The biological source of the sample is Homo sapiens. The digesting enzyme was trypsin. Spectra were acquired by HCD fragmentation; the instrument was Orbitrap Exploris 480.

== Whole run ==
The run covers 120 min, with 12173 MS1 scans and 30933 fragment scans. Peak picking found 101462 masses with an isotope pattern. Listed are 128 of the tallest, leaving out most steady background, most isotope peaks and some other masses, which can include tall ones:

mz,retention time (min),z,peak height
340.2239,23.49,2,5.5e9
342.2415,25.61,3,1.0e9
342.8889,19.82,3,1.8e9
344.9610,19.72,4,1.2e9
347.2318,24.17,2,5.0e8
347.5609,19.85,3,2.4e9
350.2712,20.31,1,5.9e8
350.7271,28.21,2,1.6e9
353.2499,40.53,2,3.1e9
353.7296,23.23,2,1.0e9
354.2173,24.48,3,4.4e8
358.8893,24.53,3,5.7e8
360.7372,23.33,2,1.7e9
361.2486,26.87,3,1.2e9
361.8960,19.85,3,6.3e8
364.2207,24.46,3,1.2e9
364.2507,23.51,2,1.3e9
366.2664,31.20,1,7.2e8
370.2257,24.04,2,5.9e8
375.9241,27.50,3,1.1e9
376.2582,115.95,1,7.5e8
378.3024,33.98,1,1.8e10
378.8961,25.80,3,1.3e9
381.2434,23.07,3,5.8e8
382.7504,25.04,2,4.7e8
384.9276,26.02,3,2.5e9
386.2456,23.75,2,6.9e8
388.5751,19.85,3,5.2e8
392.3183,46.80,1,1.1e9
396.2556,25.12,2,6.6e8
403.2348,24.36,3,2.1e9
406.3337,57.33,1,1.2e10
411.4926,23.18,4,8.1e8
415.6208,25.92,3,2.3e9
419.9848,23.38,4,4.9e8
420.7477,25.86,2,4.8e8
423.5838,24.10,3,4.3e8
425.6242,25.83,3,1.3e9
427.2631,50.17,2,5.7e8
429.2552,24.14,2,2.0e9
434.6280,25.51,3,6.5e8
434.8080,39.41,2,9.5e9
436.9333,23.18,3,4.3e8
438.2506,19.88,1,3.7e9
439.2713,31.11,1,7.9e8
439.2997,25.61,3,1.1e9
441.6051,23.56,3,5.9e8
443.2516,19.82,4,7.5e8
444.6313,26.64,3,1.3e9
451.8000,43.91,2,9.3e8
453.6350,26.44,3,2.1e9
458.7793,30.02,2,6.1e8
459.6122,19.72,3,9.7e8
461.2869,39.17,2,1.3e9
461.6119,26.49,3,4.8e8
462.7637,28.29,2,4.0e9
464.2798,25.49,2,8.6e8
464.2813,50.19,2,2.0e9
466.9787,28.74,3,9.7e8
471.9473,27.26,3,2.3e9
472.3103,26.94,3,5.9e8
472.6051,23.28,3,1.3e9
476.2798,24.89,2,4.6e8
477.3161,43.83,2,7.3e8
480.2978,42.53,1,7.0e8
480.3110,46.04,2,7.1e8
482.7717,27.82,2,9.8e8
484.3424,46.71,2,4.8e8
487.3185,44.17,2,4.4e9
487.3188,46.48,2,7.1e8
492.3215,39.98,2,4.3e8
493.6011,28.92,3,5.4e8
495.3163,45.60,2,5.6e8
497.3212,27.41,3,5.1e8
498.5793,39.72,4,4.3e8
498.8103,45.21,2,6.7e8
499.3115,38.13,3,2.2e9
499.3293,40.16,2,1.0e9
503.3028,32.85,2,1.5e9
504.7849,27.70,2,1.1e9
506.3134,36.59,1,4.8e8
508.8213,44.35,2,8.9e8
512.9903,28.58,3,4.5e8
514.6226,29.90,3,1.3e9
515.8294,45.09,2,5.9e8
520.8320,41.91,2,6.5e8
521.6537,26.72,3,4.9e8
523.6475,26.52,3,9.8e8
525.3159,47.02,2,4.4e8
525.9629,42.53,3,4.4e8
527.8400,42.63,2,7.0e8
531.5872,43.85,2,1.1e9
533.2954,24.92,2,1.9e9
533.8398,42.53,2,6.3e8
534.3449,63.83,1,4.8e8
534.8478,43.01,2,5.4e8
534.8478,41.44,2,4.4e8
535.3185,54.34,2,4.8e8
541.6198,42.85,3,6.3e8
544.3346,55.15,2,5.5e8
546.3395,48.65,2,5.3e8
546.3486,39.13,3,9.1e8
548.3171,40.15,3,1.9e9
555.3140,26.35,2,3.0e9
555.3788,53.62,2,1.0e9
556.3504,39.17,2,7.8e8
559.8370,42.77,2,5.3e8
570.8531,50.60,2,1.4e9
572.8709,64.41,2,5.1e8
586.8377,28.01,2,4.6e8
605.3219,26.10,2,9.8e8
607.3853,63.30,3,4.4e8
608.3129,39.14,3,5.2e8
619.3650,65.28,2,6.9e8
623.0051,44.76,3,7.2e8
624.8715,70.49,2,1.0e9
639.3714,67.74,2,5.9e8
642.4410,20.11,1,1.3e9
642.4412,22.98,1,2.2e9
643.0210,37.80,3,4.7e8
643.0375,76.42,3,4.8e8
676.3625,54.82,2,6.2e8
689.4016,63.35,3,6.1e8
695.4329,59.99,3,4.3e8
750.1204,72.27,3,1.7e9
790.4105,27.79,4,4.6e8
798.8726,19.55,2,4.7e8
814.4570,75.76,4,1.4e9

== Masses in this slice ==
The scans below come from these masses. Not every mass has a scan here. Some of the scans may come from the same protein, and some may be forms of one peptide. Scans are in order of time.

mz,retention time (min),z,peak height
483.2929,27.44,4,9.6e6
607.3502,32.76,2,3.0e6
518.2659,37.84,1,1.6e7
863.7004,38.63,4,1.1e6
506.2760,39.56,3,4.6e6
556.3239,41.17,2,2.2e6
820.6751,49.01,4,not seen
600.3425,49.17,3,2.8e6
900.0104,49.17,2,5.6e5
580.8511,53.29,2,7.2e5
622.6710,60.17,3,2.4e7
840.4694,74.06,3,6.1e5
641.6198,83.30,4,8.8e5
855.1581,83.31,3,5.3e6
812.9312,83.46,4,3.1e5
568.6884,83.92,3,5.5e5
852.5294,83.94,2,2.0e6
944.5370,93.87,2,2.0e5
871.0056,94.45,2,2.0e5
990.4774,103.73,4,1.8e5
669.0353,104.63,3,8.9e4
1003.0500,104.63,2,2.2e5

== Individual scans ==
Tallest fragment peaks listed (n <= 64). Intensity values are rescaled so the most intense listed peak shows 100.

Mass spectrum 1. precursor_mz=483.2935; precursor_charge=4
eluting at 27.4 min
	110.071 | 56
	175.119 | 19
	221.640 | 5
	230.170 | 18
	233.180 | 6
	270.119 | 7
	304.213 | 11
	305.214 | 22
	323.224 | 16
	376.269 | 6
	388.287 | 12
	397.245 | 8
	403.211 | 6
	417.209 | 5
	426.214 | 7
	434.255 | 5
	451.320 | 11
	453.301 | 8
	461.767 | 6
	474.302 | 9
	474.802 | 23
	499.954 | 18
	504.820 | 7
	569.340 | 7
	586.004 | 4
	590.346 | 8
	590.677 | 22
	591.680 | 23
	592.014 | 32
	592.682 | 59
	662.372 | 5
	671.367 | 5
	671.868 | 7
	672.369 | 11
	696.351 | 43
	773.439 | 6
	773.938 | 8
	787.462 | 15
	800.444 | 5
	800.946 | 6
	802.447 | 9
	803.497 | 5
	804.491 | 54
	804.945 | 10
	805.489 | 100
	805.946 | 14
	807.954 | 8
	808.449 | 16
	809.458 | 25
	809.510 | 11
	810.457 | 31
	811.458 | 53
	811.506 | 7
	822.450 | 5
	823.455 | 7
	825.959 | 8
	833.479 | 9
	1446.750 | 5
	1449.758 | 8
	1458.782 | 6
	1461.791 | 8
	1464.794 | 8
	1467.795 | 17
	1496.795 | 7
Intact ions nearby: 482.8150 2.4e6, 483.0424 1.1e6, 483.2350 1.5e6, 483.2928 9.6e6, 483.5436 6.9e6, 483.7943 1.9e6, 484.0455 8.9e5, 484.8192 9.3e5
Candidate peptides:
#1 [TMTpro]-K[TMTpro]PSSEEGK[TMTpro]R (uncertain)
Annotated peaks: 305.214 cleaved tag, 175.119 y1, 304.213 y2^2, 397.245 y4^2, 569.340 b5^2, 504.820 b4^2, 461.767 y5^2, 662.372 b7^2

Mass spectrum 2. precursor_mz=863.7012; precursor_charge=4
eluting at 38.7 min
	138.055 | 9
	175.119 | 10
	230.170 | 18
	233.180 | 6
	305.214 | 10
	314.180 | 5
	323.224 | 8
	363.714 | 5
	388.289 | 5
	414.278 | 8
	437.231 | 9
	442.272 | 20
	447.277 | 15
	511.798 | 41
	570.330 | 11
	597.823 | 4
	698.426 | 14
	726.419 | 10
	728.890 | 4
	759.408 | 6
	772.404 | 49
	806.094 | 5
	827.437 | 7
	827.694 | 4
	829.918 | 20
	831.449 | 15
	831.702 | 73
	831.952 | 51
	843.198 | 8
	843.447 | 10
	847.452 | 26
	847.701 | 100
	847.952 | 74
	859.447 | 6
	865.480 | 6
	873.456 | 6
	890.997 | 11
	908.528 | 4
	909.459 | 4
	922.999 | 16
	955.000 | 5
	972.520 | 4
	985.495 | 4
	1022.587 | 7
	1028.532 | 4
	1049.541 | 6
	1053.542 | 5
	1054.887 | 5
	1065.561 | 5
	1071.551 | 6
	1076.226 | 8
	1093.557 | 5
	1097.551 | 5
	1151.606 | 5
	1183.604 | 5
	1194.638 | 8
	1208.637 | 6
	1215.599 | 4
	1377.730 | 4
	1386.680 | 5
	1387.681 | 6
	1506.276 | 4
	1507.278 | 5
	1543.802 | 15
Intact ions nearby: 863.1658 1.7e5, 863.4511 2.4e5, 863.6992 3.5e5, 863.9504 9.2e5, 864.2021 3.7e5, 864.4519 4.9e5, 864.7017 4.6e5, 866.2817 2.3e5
Candidate peptides:
#1 [TMTpro]-HQGVM[Oxidation]VGM[Oxidation]GQK[TMTpro]DSYVGDEAQSK[TMTpro]R (secure)
Annotated peaks: 847.701 precursor-64^4, 847.952 precursor-64^4 iso1, 772.404 y11^2, 511.798 y6^2, 442.272 b1, 829.918 y12^2, 1543.802 y11, 447.277 y5^2, 698.426 a4, 570.330 b2, 726.419 b4, 305.214 cleaved tag, 175.119 y1, 437.231 b5^2, 414.278 a1, 1194.638 y8, 1022.587 y6, 873.456 b5, 859.447 precursor-17^4, 759.408 y15^3, 955.000 b12^2, 314.180 b3^2, 363.714 b4^2, 597.823 y8^2, 908.528 b6-64, 728.890 y10^2, 972.520 b6, 1215.599 b17^2, 909.459 y19^3

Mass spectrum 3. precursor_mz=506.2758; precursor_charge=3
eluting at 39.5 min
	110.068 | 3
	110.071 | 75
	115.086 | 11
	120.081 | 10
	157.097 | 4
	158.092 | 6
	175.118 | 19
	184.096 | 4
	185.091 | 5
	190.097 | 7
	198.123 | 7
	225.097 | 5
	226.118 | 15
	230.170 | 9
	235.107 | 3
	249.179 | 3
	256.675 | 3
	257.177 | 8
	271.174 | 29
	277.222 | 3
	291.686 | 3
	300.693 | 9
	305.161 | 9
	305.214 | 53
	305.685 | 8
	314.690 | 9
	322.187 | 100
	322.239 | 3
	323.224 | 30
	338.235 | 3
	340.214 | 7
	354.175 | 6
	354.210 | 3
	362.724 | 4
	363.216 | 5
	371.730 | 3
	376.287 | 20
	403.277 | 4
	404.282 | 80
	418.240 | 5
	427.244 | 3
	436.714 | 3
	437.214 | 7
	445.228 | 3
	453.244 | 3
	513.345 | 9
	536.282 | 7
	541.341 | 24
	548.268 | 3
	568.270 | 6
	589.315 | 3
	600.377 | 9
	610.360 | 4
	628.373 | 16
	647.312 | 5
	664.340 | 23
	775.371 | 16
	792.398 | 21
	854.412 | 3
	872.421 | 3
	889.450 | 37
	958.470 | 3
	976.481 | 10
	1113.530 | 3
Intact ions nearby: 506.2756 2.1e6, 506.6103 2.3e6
Candidate peptides:
#1 [TMTpro]-VHSPQQVDFR (secure)
Annotated peaks: 322.187 y2, 404.282 b1, 110.071 immonium H, 305.214 cleaved tag, 889.450 y7, 271.174 b2^2, 541.341 b2, 664.340 y5, 792.398 y6, 376.287 a1, 175.118 y1, 775.371 y6-17, 628.373 b3, 226.118 PQ internal, 976.481 y8, 120.081 immonium F, 600.377 a3, 305.161 y2-17, 314.690 b3^2, 513.345 a2, 305.685 b3-18^2, 437.214 y3, 536.282 y4, 198.123 PQ-28 internal, 568.270 PQQVD internal, 158.092 y1-17, 354.175 PQQ internal, 225.097 HS internal, 363.216 b4^2, 185.091 SP internal, 647.312 y5-17, 418.240 b5-18^2, 610.360 b3-18, 157.097 SP-28 internal, 958.470 y8-18, 445.228 y7^2, 436.714 y7-17^2, 453.244 PQQV internal, 548.268 y9-18^2, 589.315 b8-18^2, 872.421 y7-17, 427.244 b5^2, 354.210 b4-18^2

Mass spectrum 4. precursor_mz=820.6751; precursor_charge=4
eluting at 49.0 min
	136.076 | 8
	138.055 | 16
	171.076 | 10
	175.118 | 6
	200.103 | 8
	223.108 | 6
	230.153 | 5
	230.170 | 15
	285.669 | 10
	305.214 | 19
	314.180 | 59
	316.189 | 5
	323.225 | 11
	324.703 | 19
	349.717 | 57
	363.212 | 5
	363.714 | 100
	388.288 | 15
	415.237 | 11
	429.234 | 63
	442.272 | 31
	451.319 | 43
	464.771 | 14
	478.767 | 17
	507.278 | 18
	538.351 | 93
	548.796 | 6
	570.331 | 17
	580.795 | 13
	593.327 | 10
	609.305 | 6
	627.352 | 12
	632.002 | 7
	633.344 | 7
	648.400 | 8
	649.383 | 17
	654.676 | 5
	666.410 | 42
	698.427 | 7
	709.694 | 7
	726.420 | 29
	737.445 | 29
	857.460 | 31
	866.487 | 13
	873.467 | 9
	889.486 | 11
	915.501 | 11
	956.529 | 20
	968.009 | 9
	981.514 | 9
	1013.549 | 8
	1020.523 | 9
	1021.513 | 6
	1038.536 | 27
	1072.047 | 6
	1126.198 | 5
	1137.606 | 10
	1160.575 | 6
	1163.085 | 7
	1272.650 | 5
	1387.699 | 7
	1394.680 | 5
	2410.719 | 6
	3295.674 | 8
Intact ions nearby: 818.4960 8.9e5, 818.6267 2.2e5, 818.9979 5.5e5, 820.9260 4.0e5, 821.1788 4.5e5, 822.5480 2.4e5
Relative to scan 2, the neutral mass is about 172.10 Da lighter. The peaks in common include scan 2's b1, b2, b3^2, b4 and b4^2.
Candidate peptides:
#1 [TMTpro]-HQGVMVGM[Oxidation]GQK[TMTpro]DSYVGDEAQSK[TMTpro] (secure)
Annotated peaks: 363.714 b4^2, 538.351 y2, 429.234 b5^2, 314.180 b3^2, 451.319 y1, 666.410 y3, 442.272 b1, 857.460 b5, 726.420 b4, 737.445 y4, 1038.536 y7, 956.529 b6, 324.703 y3-18^2, 305.214 cleaved tag, 507.278 b7^2, 478.767 b6^2, 649.383 y3-17, 570.331 b2, 866.487 y5, 580.795 b8^2, 627.352 b3, 889.486 b11^2, 593.327 b11^3, 1137.606 y8, 285.669 b2^2, 968.009 y12^2, 1020.523 y7-18, 981.514 y6, 1013.549 b7, 648.400 y3-18, 136.076 immonium Y, 200.103 AQ internal, 698.427 a4, 1387.699 y10, 1072.047 b14^2, 609.305 b9^2, 1160.575 b8, 1021.513 y7-17

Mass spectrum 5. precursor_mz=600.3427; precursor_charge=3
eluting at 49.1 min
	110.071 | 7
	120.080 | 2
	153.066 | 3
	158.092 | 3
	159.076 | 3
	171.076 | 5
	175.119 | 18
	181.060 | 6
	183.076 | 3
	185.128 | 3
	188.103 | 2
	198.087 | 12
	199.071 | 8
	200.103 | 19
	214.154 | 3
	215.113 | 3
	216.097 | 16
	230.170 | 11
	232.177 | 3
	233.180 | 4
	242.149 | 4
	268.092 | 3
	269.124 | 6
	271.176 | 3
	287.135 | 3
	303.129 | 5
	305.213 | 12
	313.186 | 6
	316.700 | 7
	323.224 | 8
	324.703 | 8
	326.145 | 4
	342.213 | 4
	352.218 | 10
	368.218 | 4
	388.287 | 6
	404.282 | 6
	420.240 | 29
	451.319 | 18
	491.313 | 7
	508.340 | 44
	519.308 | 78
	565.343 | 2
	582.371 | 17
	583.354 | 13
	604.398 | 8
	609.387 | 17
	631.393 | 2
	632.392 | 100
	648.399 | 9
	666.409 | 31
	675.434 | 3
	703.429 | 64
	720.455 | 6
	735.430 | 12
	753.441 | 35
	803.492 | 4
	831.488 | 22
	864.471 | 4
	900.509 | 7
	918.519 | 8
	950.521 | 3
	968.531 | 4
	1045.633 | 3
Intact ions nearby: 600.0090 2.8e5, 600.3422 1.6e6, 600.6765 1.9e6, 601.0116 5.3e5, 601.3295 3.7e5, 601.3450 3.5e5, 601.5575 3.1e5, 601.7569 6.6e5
Candidate peptides:
#1 [TMTpro]-DVIAQSQSGTGK[TMTpro] (secure)
Annotated peaks: 632.392 b3, 519.308 b2, 703.429 b4, 508.340 y2, 753.441 y5, 666.409 y4, 420.240 b1, 831.488 b5, 200.103 AQ internal, 451.319 y1, 609.387 y3, 216.097 QS internal, 735.430 y5-18, 305.213 cleaved tag, 198.087 QS-18 internal, 648.399 y4-18, 324.703 y4-18^2, 918.519 b6, 604.398 a3, 491.313 a2, 900.509 b6-18, 313.186 IAQ internal, 269.124 AQS-18 internal, 303.129 SQS internal, 803.492 a5, 368.218 y5-18^2, 968.531 y7, 864.471 y6-17, 950.521 y7-18, 185.128 IA internal, 287.135 AQS internal, 159.076 GT internal, 675.434 a4, 188.103 QS-28 internal

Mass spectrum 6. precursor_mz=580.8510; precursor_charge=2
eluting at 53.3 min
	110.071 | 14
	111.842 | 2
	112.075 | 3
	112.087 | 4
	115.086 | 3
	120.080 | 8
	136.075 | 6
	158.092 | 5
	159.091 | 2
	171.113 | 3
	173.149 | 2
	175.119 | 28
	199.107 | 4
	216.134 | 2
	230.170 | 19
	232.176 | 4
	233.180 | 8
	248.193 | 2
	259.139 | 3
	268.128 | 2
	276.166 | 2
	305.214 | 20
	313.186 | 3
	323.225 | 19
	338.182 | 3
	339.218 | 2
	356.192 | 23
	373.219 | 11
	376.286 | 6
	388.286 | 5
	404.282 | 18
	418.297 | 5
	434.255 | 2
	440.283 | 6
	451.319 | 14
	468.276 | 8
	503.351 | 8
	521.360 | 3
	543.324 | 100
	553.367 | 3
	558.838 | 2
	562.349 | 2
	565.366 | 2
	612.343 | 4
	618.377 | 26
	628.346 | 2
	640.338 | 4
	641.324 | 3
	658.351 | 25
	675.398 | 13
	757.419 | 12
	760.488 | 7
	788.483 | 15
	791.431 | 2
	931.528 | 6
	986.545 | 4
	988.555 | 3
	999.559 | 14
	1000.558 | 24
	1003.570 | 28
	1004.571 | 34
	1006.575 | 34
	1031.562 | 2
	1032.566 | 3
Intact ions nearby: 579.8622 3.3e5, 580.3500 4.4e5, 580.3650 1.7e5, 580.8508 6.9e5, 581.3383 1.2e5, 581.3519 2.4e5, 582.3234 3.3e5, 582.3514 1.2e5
Candidate peptides:
#1 [TMTpro]-VVN[Deamidated]GIPTR (secure)
Annotated peaks: 543.324 y5, 175.119 y1, 618.377 b3, 658.351 y6, 356.192 y3-17, 305.214 cleaved tag, 404.282 b1, 788.483 b5, 675.398 b4, 757.419 y7, 373.219 y3, 503.351 b2, 760.488 a5, 376.286 a1, 158.092 y1-17, 199.107 PT internal, 640.338 y6-18, 112.087 immonium R-17, 171.113 GI internal, 259.139 y2-17, 641.324 y6-17, 276.166 y2

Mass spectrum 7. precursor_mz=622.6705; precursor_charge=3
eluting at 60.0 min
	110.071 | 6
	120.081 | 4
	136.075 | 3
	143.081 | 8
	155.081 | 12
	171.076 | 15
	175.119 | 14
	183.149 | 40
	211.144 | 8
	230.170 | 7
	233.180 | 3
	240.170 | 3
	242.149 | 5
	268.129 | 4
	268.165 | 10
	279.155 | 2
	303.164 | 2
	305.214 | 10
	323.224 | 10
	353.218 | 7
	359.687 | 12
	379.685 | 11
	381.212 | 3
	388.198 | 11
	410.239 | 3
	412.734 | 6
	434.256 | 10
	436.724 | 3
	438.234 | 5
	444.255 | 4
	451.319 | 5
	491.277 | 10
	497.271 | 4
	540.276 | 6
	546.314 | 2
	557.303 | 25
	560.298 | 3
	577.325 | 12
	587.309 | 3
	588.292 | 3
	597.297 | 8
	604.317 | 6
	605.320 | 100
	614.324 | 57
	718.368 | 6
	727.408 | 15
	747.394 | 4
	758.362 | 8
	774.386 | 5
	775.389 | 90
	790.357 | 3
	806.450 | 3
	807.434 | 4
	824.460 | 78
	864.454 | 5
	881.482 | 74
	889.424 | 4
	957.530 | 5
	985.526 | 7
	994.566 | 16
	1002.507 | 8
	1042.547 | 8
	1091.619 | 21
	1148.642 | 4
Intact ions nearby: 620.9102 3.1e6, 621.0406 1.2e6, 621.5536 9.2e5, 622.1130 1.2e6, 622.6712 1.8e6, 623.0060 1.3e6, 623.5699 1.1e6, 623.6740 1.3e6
Candidate peptides:
#1 [TMTpro]-EGNP[Oxidation]GPLGPIGP[Oxidation]P[Oxidation]GVR (favoured)
Annotated peaks: 605.320 b3, 775.389 b5, 824.460 y8, 881.482 y9, 614.324 y6, 183.149 PL-28 internal, 557.303 y5, 1091.619 y11, 994.566 y10, 171.076 P[Oxidation]G internal, 727.408 y7, 175.119 y1, 577.325 a3, 155.081 GP internal, 268.165 GPL internal, 434.256 b1, 491.277 b2, 305.214 cleaved tag, 758.362 b5-17, 143.081 P[Oxidation]G-28 internal, 211.144 PL internal, 597.297 y6-17, 1042.547 b8, 985.526 b7, 540.276 y5-17, 718.368 b4, 412.734 y8^2, 957.530 a7, 438.234 P[Oxidation]GPLG internal, 864.454 y9-17, 747.394 a5, 807.434 y8-17, 268.129 P[Oxidation]GP internal, 1148.642 y12, 444.255 y4, 588.292 b3-17, 587.309 b3-18, 381.212 P[Oxidation]GPL internal, 279.155 y5^2, 546.314 y11^2

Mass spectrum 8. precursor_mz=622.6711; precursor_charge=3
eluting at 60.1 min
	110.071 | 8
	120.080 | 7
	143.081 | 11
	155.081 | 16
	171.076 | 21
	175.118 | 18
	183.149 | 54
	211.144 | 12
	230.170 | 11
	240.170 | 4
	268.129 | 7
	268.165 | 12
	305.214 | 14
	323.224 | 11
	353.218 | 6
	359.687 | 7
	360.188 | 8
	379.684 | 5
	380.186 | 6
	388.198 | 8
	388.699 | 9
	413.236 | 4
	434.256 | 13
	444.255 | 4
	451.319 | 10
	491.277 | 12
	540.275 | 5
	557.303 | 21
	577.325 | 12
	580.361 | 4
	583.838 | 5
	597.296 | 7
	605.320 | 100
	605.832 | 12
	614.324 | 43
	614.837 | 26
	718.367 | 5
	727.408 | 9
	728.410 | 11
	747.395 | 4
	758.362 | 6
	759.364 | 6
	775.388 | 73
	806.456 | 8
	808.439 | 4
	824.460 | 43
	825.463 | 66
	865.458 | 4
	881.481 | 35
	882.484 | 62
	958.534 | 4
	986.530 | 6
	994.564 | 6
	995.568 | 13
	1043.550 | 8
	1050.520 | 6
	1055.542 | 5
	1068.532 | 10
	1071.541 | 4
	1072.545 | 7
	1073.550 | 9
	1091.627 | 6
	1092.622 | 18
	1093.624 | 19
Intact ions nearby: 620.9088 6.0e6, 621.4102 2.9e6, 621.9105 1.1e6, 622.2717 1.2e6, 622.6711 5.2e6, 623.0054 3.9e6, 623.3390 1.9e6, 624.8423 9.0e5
Candidate peptides:
#1 [TMTpro]-EGNP[Oxidation]GPLGPIGP[Oxidation]P[Oxidation]GVR (favoured)
Annotated peaks: 605.320 b3, 775.388 b5, 183.149 PL-28 internal, 824.460 y8, 614.324 y6, 881.481 y9, 557.303 y5, 171.076 P[Oxidation]G internal, 175.118 y1, 155.081 GP internal, 305.214 cleaved tag, 434.256 b1, 491.277 b2, 211.144 PL internal, 577.325 a3, 268.165 GPL internal, 143.081 P[Oxidation]G-28 internal, 727.408 y7, 268.129 P[Oxidation]GP internal, 597.296 y6-17, 1091.627 y11, 758.362 b5-17, 994.564 y10, 718.367 b4, 540.275 y5-17, 747.395 a5, 444.255 y4

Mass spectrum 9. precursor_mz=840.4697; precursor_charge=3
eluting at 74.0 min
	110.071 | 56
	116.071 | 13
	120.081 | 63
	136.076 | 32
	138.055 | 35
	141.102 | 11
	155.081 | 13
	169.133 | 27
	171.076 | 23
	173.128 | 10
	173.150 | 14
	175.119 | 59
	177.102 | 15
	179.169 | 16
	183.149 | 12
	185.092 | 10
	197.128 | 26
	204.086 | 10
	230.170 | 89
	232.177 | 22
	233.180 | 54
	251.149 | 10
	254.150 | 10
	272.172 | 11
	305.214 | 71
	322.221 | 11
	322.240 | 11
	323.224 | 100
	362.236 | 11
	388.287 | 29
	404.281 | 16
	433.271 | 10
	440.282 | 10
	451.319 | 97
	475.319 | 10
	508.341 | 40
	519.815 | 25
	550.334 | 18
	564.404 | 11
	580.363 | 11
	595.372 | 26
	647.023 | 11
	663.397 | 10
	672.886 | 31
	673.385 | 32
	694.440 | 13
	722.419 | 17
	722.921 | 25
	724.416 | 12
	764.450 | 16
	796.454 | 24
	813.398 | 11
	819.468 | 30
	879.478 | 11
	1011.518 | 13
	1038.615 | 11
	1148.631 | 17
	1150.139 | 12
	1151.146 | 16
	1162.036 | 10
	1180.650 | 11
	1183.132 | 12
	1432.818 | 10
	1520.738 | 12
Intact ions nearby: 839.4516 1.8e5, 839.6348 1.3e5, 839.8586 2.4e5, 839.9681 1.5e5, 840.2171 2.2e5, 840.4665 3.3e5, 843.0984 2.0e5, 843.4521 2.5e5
Candidate peptides: unassigned

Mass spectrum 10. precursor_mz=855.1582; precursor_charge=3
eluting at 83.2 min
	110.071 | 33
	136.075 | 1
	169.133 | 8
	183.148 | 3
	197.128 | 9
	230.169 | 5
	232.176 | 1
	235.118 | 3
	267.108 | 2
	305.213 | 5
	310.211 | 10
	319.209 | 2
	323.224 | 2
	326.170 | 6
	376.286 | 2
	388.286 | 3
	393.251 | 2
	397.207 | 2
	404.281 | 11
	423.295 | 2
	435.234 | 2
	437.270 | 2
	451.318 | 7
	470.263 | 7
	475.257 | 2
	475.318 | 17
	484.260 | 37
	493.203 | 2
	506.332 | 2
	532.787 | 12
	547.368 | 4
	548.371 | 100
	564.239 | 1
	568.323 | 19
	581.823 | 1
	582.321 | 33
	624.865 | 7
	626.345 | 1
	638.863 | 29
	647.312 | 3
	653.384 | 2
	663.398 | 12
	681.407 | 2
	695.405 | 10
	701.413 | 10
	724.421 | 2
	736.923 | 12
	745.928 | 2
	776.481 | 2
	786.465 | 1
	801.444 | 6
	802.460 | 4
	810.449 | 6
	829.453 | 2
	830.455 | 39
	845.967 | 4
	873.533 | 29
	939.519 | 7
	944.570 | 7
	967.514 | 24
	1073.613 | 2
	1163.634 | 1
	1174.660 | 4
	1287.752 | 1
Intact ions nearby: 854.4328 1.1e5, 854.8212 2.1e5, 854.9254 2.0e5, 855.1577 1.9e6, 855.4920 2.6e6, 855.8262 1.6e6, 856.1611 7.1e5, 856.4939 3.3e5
Candidate peptides:
#1 [TMTpro]-VAPEEHPVLLTEAPLN[Deamidated]PK[TMTpro] (secure)
Annotated peaks: 548.371 y2, 830.455 b5, 484.260 b6^2, 110.071 immonium H, 582.321 b8^2, 638.863 b9^2, 873.533 y5, 967.514 b6, 475.318 b2, 736.923 b11-18^2, 532.787 b7^2, 663.398 y3, 404.281 b1, 701.413 b4, 695.405 b10^2, 310.211 PVL internal, 197.128 PV internal, 169.133 PV-28 internal, 451.318 y1, 944.570 y6, 939.519 a6, 801.444 b12-18^2, 326.170 PLN[Deamidated] internal, 810.449 b12^2, 305.213 cleaved tag, 845.967 b13^2, 802.460 a5, 1174.660 y8, 235.118 HP internal, 776.481 y4, 1073.613 y7, 376.286 a1, 423.295 PVLL internal, 745.928 b11^2, 397.207 APLN[Deamidated] internal, 475.257 b6-18^2, 267.108 EH internal, 493.203 PEEH internal, 437.270 y5^2, 653.384 PVLLTE internal, 1287.752 y9, 1163.634 b8

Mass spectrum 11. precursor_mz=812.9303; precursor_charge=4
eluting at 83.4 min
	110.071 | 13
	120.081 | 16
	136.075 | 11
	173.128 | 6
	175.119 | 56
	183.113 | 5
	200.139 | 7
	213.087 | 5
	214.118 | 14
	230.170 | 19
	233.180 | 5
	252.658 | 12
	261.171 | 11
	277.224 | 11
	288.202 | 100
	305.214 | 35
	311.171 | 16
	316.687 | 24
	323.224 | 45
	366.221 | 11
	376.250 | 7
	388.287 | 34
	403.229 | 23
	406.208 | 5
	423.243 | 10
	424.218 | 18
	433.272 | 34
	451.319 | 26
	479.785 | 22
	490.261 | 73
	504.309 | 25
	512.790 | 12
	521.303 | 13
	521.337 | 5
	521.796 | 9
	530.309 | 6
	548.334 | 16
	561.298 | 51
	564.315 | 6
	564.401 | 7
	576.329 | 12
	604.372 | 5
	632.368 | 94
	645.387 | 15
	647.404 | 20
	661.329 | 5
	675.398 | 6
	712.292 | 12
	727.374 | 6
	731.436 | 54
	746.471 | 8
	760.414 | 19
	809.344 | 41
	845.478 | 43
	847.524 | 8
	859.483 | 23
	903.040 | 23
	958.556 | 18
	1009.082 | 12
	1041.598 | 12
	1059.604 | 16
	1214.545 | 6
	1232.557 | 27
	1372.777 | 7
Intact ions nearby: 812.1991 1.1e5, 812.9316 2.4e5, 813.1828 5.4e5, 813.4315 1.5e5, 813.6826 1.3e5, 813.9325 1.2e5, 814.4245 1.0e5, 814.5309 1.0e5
Candidate peptides:
#1 [TMTpro]-QAQVNLTVVDK[TMTpro]PDPPAGTPC[Trioxidation]ASDIR (probable)
Annotated peaks: 288.202 y2, 632.368 b3, 490.261 y4, 175.119 y1, 731.436 b4, 561.298 y5, 845.478 b5, 809.344 y7, 305.214 cleaved tag, 433.272 b1, 1232.557 y12, 504.309 b2, 403.229 y3, 903.040 b11^2, 647.404 VDK[TMTpro] internal, 760.414 DK[TMTpro]PD internal, 958.556 b6, 424.218 PPAGT internal, 1059.604 b7, 548.334 DK[TMTpro] internal, 645.387 DK[TMTpro]P internal, 214.118 VN internal, 1041.598 b7-18, 712.292 y6, 1009.082 b13^2, 746.471 VVDK[TMTpro] internal, 1372.777 b10, 1214.545 y12-18, 604.372 a3, 213.087 PD internal

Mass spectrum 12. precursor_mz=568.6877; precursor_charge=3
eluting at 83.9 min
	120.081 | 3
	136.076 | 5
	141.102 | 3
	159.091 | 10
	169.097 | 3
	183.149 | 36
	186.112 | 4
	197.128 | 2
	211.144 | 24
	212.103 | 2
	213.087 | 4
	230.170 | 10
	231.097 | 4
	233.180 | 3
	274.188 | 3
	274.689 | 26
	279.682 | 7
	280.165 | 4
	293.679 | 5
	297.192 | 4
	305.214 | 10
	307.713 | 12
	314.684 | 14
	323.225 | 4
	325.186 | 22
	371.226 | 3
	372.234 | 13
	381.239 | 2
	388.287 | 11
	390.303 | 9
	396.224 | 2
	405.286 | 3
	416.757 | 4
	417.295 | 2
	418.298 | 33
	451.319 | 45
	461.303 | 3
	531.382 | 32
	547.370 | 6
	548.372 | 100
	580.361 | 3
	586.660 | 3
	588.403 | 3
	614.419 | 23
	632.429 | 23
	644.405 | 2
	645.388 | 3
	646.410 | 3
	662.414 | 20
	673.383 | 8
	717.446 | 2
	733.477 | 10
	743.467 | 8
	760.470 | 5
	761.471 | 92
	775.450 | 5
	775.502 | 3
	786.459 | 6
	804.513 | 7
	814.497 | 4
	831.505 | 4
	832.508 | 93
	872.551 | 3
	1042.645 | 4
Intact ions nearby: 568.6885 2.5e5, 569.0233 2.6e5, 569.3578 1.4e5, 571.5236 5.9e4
Candidate peptides:
#1 [TMTpro]-LLTEAPLNPK[TMTpro] (secure)
Annotated peaks: 548.372 y2, 832.508 b5, 761.471 b4, 451.319 y1, 183.149 PL-28 internal, 418.298 b1, 531.382 b2, 274.689 y2^2, 211.144 PL internal, 632.429 b3, 614.419 b3-18, 325.186 PLN internal, 662.414 y3, 305.214 cleaved tag, 733.477 a4, 390.303 a1, 743.467 b4-18, 804.513 a5, 814.497 b5-18, 1042.645 b7, 231.097 TE internal, 213.087 TE-18 internal, 645.388 y3-17, 169.097 AP internal, 141.102 AP-28 internal, 872.551 y5, 775.502 y4, 212.103 NP internal, 644.405 y3-18, 396.224 APLN internal

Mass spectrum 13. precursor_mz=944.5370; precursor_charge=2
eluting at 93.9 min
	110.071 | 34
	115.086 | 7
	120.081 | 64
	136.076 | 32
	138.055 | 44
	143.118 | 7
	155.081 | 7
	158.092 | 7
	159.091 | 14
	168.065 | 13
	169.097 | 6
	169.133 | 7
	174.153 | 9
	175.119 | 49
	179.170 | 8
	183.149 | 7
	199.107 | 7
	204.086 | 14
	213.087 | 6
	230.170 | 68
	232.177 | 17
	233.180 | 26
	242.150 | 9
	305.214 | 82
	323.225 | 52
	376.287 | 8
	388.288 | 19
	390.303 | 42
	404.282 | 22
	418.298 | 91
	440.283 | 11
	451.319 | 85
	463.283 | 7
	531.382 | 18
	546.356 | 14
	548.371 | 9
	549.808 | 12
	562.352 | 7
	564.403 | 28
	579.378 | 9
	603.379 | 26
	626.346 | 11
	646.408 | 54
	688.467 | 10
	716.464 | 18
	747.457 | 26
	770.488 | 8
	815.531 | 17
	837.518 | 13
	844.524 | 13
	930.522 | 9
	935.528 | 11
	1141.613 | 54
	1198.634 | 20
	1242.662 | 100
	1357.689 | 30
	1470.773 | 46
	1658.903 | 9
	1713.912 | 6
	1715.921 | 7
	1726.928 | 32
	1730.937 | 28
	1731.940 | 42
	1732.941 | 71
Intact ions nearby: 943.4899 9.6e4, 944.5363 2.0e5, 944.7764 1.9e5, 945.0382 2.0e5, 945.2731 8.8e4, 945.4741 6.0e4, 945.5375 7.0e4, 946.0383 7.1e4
Candidate peptides:
#1 [TMTpro]-ILN[Deamidated]TPNC[Carbamidomethyl]ALQIVAR (secure)
Annotated peaks: 1242.662 y11, 418.298 b1, 305.214 cleaved tag, 1141.613 y10, 646.408 b3, 175.119 y1, 1470.773 y13, 390.303 a1, 1357.689 y12, 747.457 b4, 531.382 b2, 935.528 precursor-18^2, 930.522 y8, 770.488 y7, 158.092 y1-17

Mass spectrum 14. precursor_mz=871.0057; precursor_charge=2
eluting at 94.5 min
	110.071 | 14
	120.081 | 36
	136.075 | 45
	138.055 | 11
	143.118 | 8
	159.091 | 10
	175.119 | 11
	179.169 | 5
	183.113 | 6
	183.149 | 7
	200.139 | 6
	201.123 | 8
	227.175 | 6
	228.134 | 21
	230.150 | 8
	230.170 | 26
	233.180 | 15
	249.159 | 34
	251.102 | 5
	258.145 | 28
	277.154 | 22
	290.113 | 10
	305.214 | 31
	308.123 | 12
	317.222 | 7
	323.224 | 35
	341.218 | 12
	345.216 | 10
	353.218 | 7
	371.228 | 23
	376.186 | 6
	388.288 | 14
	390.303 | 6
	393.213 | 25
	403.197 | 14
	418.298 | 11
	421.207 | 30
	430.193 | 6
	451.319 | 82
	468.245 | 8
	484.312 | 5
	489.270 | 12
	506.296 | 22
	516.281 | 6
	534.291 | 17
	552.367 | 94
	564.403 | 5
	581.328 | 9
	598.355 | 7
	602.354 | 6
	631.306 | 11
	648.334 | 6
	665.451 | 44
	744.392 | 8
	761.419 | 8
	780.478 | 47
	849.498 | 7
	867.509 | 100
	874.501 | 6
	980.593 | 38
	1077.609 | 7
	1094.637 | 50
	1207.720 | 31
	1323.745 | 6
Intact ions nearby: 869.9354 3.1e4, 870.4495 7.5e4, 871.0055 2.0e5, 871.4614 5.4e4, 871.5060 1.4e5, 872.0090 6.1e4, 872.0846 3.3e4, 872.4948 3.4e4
Candidate peptides:
#1 IYSGILNLSDITK[TMTpro] (secure)
Annotated peaks: 867.509 y5, 552.367 y2, 451.319 y1, 1094.637 y7, 780.478 y4, 136.075 immonium Y, 665.451 y3, 980.593 y6, 249.159 a2, 305.214 cleaved tag, 1207.720 y8, 421.207 b4, 258.145 SGI internal, 393.213 a4, 371.228 SGIL internal, 277.154 b2, 506.296 a5, 228.134 LN internal, 534.291 b5, 403.197 b4-18, 341.218 ILN internal, 308.123 YSG internal, 290.113 YSG-18 internal, 761.419 b7, 201.123 LS internal, 744.392 b7-17, 1077.609 y7-17, 849.498 y5-18, 200.139 LN-28 internal, 874.501 b8, 516.281 b5-18, 430.193 NLSD internal, 227.175 IL internal, 183.113 LS-18 internal, 251.102 YS internal

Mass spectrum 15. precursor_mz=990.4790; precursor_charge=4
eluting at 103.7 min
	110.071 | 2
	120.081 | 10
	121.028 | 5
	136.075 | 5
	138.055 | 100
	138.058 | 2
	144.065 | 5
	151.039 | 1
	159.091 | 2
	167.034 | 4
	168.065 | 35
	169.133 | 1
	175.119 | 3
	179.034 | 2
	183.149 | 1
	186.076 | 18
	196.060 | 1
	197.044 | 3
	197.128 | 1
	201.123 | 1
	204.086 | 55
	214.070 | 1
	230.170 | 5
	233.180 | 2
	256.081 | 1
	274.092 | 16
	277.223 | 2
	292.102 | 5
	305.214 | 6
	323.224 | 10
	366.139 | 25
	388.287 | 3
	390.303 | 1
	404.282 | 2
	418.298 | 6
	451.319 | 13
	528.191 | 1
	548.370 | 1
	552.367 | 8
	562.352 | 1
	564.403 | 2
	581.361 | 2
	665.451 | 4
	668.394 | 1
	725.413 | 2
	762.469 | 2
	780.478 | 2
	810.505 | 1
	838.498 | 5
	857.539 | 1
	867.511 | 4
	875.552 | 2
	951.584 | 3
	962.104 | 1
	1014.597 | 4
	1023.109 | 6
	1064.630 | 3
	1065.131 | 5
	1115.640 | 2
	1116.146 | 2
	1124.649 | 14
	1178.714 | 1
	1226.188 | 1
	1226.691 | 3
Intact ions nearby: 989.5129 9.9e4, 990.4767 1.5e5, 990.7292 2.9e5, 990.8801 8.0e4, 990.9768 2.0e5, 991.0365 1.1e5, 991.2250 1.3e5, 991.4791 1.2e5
Candidate peptides:
#1 [TMTpro]-IYSGILN[Glycan:HexNAc4Hex5NeuAc1]LSDITK[TMTpro] (probable)
Annotated peaks: 138.055 HexNAc fragment, 204.086 HexNAc, 168.065 HexNAc-2H2O, 366.139 HexHexNAc, 186.076 HexNAc-H2O, 274.092 NeuAc-H2O, 1124.649 Y1^2, 451.319 y1, 552.367 y2, 1023.109 Y0^2, 418.298 b1, 305.214 cleaved tag, 292.102 NeuAc, 838.498 b5, 144.065 HexNAc fragment, 136.075 immonium Y, 867.511 y5, 665.451 y3, 951.584 b6, 1226.691 Y2^2 iso1, 780.478 y4, 581.361 b2, 725.413 b4, 762.469 y4-18, 201.123 LS internal, 1226.188 Y2^2, 390.303 a1, 668.394 b3, 528.191 Hex2HexNAc, 1178.714 b8, 810.505 a5

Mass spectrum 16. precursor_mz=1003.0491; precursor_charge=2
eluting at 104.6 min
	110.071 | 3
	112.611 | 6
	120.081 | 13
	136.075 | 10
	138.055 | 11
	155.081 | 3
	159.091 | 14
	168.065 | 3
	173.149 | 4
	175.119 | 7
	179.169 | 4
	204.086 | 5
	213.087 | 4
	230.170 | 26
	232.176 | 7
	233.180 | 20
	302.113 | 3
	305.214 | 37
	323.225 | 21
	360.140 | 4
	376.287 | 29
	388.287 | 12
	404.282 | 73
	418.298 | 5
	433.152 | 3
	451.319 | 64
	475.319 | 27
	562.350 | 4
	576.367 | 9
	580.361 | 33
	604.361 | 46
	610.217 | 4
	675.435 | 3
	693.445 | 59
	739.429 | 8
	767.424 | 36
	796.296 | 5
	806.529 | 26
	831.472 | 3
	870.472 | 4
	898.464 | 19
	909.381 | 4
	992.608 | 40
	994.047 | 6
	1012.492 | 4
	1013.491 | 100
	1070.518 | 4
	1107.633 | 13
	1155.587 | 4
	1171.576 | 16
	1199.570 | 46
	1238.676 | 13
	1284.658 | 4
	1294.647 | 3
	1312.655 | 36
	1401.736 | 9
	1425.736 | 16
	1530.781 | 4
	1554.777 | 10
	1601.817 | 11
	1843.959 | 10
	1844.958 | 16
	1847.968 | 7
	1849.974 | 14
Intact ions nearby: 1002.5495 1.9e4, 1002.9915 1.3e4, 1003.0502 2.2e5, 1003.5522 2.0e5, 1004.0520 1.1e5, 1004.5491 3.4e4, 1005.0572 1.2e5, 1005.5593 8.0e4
Candidate peptides:
#1 [TMTpro]-VAEYMDWILEK[TMTpro] (secure)
Annotated peaks: 1013.491 b6, 404.282 b1, 451.319 y1, 693.445 y3, 1199.570 b7, 604.361 b3, 992.608 y5, 305.214 cleaved tag, 1312.655 b8, 767.424 b4, 580.361 y2, 376.287 a1, 475.319 b2, 806.529 y4, 898.464 b5, 1425.736 b9, 1171.576 a7, 159.091 immonium W, 1107.633 y6, 1238.676 y7, 1601.817 y10, 1554.777 b10, 136.075 immonium Y, 576.367 a3, 1401.736 y8, 739.429 a4, 994.047 precursor-18^2, 1530.781 y9, 562.350 y2-18, 870.472 a5, 1284.658 a8, 433.152 MDW internal, 1294.647 b8-18, 675.435 y3-18, 302.113 DW internal

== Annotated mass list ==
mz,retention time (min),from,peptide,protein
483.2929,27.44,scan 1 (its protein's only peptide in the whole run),[TMTpro]-K[TMTpro]PSSEEGK[TMTpro]R (only a guess),"FHOD1, if the peptide is right (rests on one peptide)"
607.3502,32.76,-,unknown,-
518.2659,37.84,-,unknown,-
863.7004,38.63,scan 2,[TMTpro]-HQGVM[Oxidation]VGM[Oxidation]GQK[TMTpro]DSYVGDEAQSK[TMTpro]R,ACTG1 (or a close relative)
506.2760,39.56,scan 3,[TMTpro]-VHSPQQVDFR,MYLK
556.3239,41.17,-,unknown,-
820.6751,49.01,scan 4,[TMTpro]-HQGVMVGM[Oxidation]GQK[TMTpro]DSYVGDEAQSK[TMTpro],ACTG1 (or a close relative)
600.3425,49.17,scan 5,[TMTpro]-DVIAQSQSGTGK[TMTpro],EIF4A3
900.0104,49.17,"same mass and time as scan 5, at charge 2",[TMTpro]-DVIAQSQSGTGK[TMTpro],EIF4A3
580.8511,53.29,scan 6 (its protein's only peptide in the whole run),[TMTpro]-VVN[Deamidated]GIPTR,HGF (rests on one peptide)
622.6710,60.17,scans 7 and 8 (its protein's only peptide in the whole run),[TMTpro]-EGNP[Oxidation]GPLGPIGP[Oxidation]P[Oxidation]GVR (uncertain),"COL5A2, if the peptide is right (rests on one peptide)"
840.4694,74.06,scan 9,unknown,-
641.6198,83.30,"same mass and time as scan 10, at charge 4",[TMTpro]-VAPEEHPVLLTEAPLN[Deamidated]PK[TMTpro],ACTG1 (or a close relative)
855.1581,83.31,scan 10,[TMTpro]-VAPEEHPVLLTEAPLN[Deamidated]PK[TMTpro],ACTG1 (or a close relative)
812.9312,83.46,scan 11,[TMTpro]-QAQVNLTVVDK[TMTpro]PDPPAGTPC[Trioxidation]ASDIR,MYLK
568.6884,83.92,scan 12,[TMTpro]-LLTEAPLNPK[TMTpro],ACTG1 (or a close relative)
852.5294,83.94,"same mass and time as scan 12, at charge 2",[TMTpro]-LLTEAPLNPK[TMTpro],ACTG1 (or a close relative)
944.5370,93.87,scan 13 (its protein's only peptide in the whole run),[TMTpro]-ILN[Deamidated]TPNC[Carbamidomethyl]ALQIVAR,CXCL12 (rests on one peptide)
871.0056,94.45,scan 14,IYSGILNLSDITK[TMTpro],KLKB1
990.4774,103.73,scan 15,[TMTpro]-IYSGILN[Glycan:HexNAc4Hex5NeuAc1]LSDITK[TMTpro],KLKB1
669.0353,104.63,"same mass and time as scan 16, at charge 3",[TMTpro]-VAEYMDWILEK[TMTpro],KLKB1
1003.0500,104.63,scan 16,[TMTpro]-VAEYMDWILEK[TMTpro],KLKB1

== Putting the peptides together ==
- Scans 2, 4, 10 and 12: 4 peptides of Actin, cytoplasmic 2 (ACTG1, P63261). These scans cover residues 40-62 and 96-113 of its 375 residues. Each could also come from a close relative.
- Scans 3 and 11: 2 peptides of Myosin light chain kinase, smooth muscle (MYLK, Q15746). These scans cover residues 945-954 and 1320-1344 of its 1914 residues.
- Scans 14, 15 and 16: 2 peptides of Plasma kallikrein (KLKB1, P03952). These scans cover residues 447-459 and 614-624 of its 638 residues.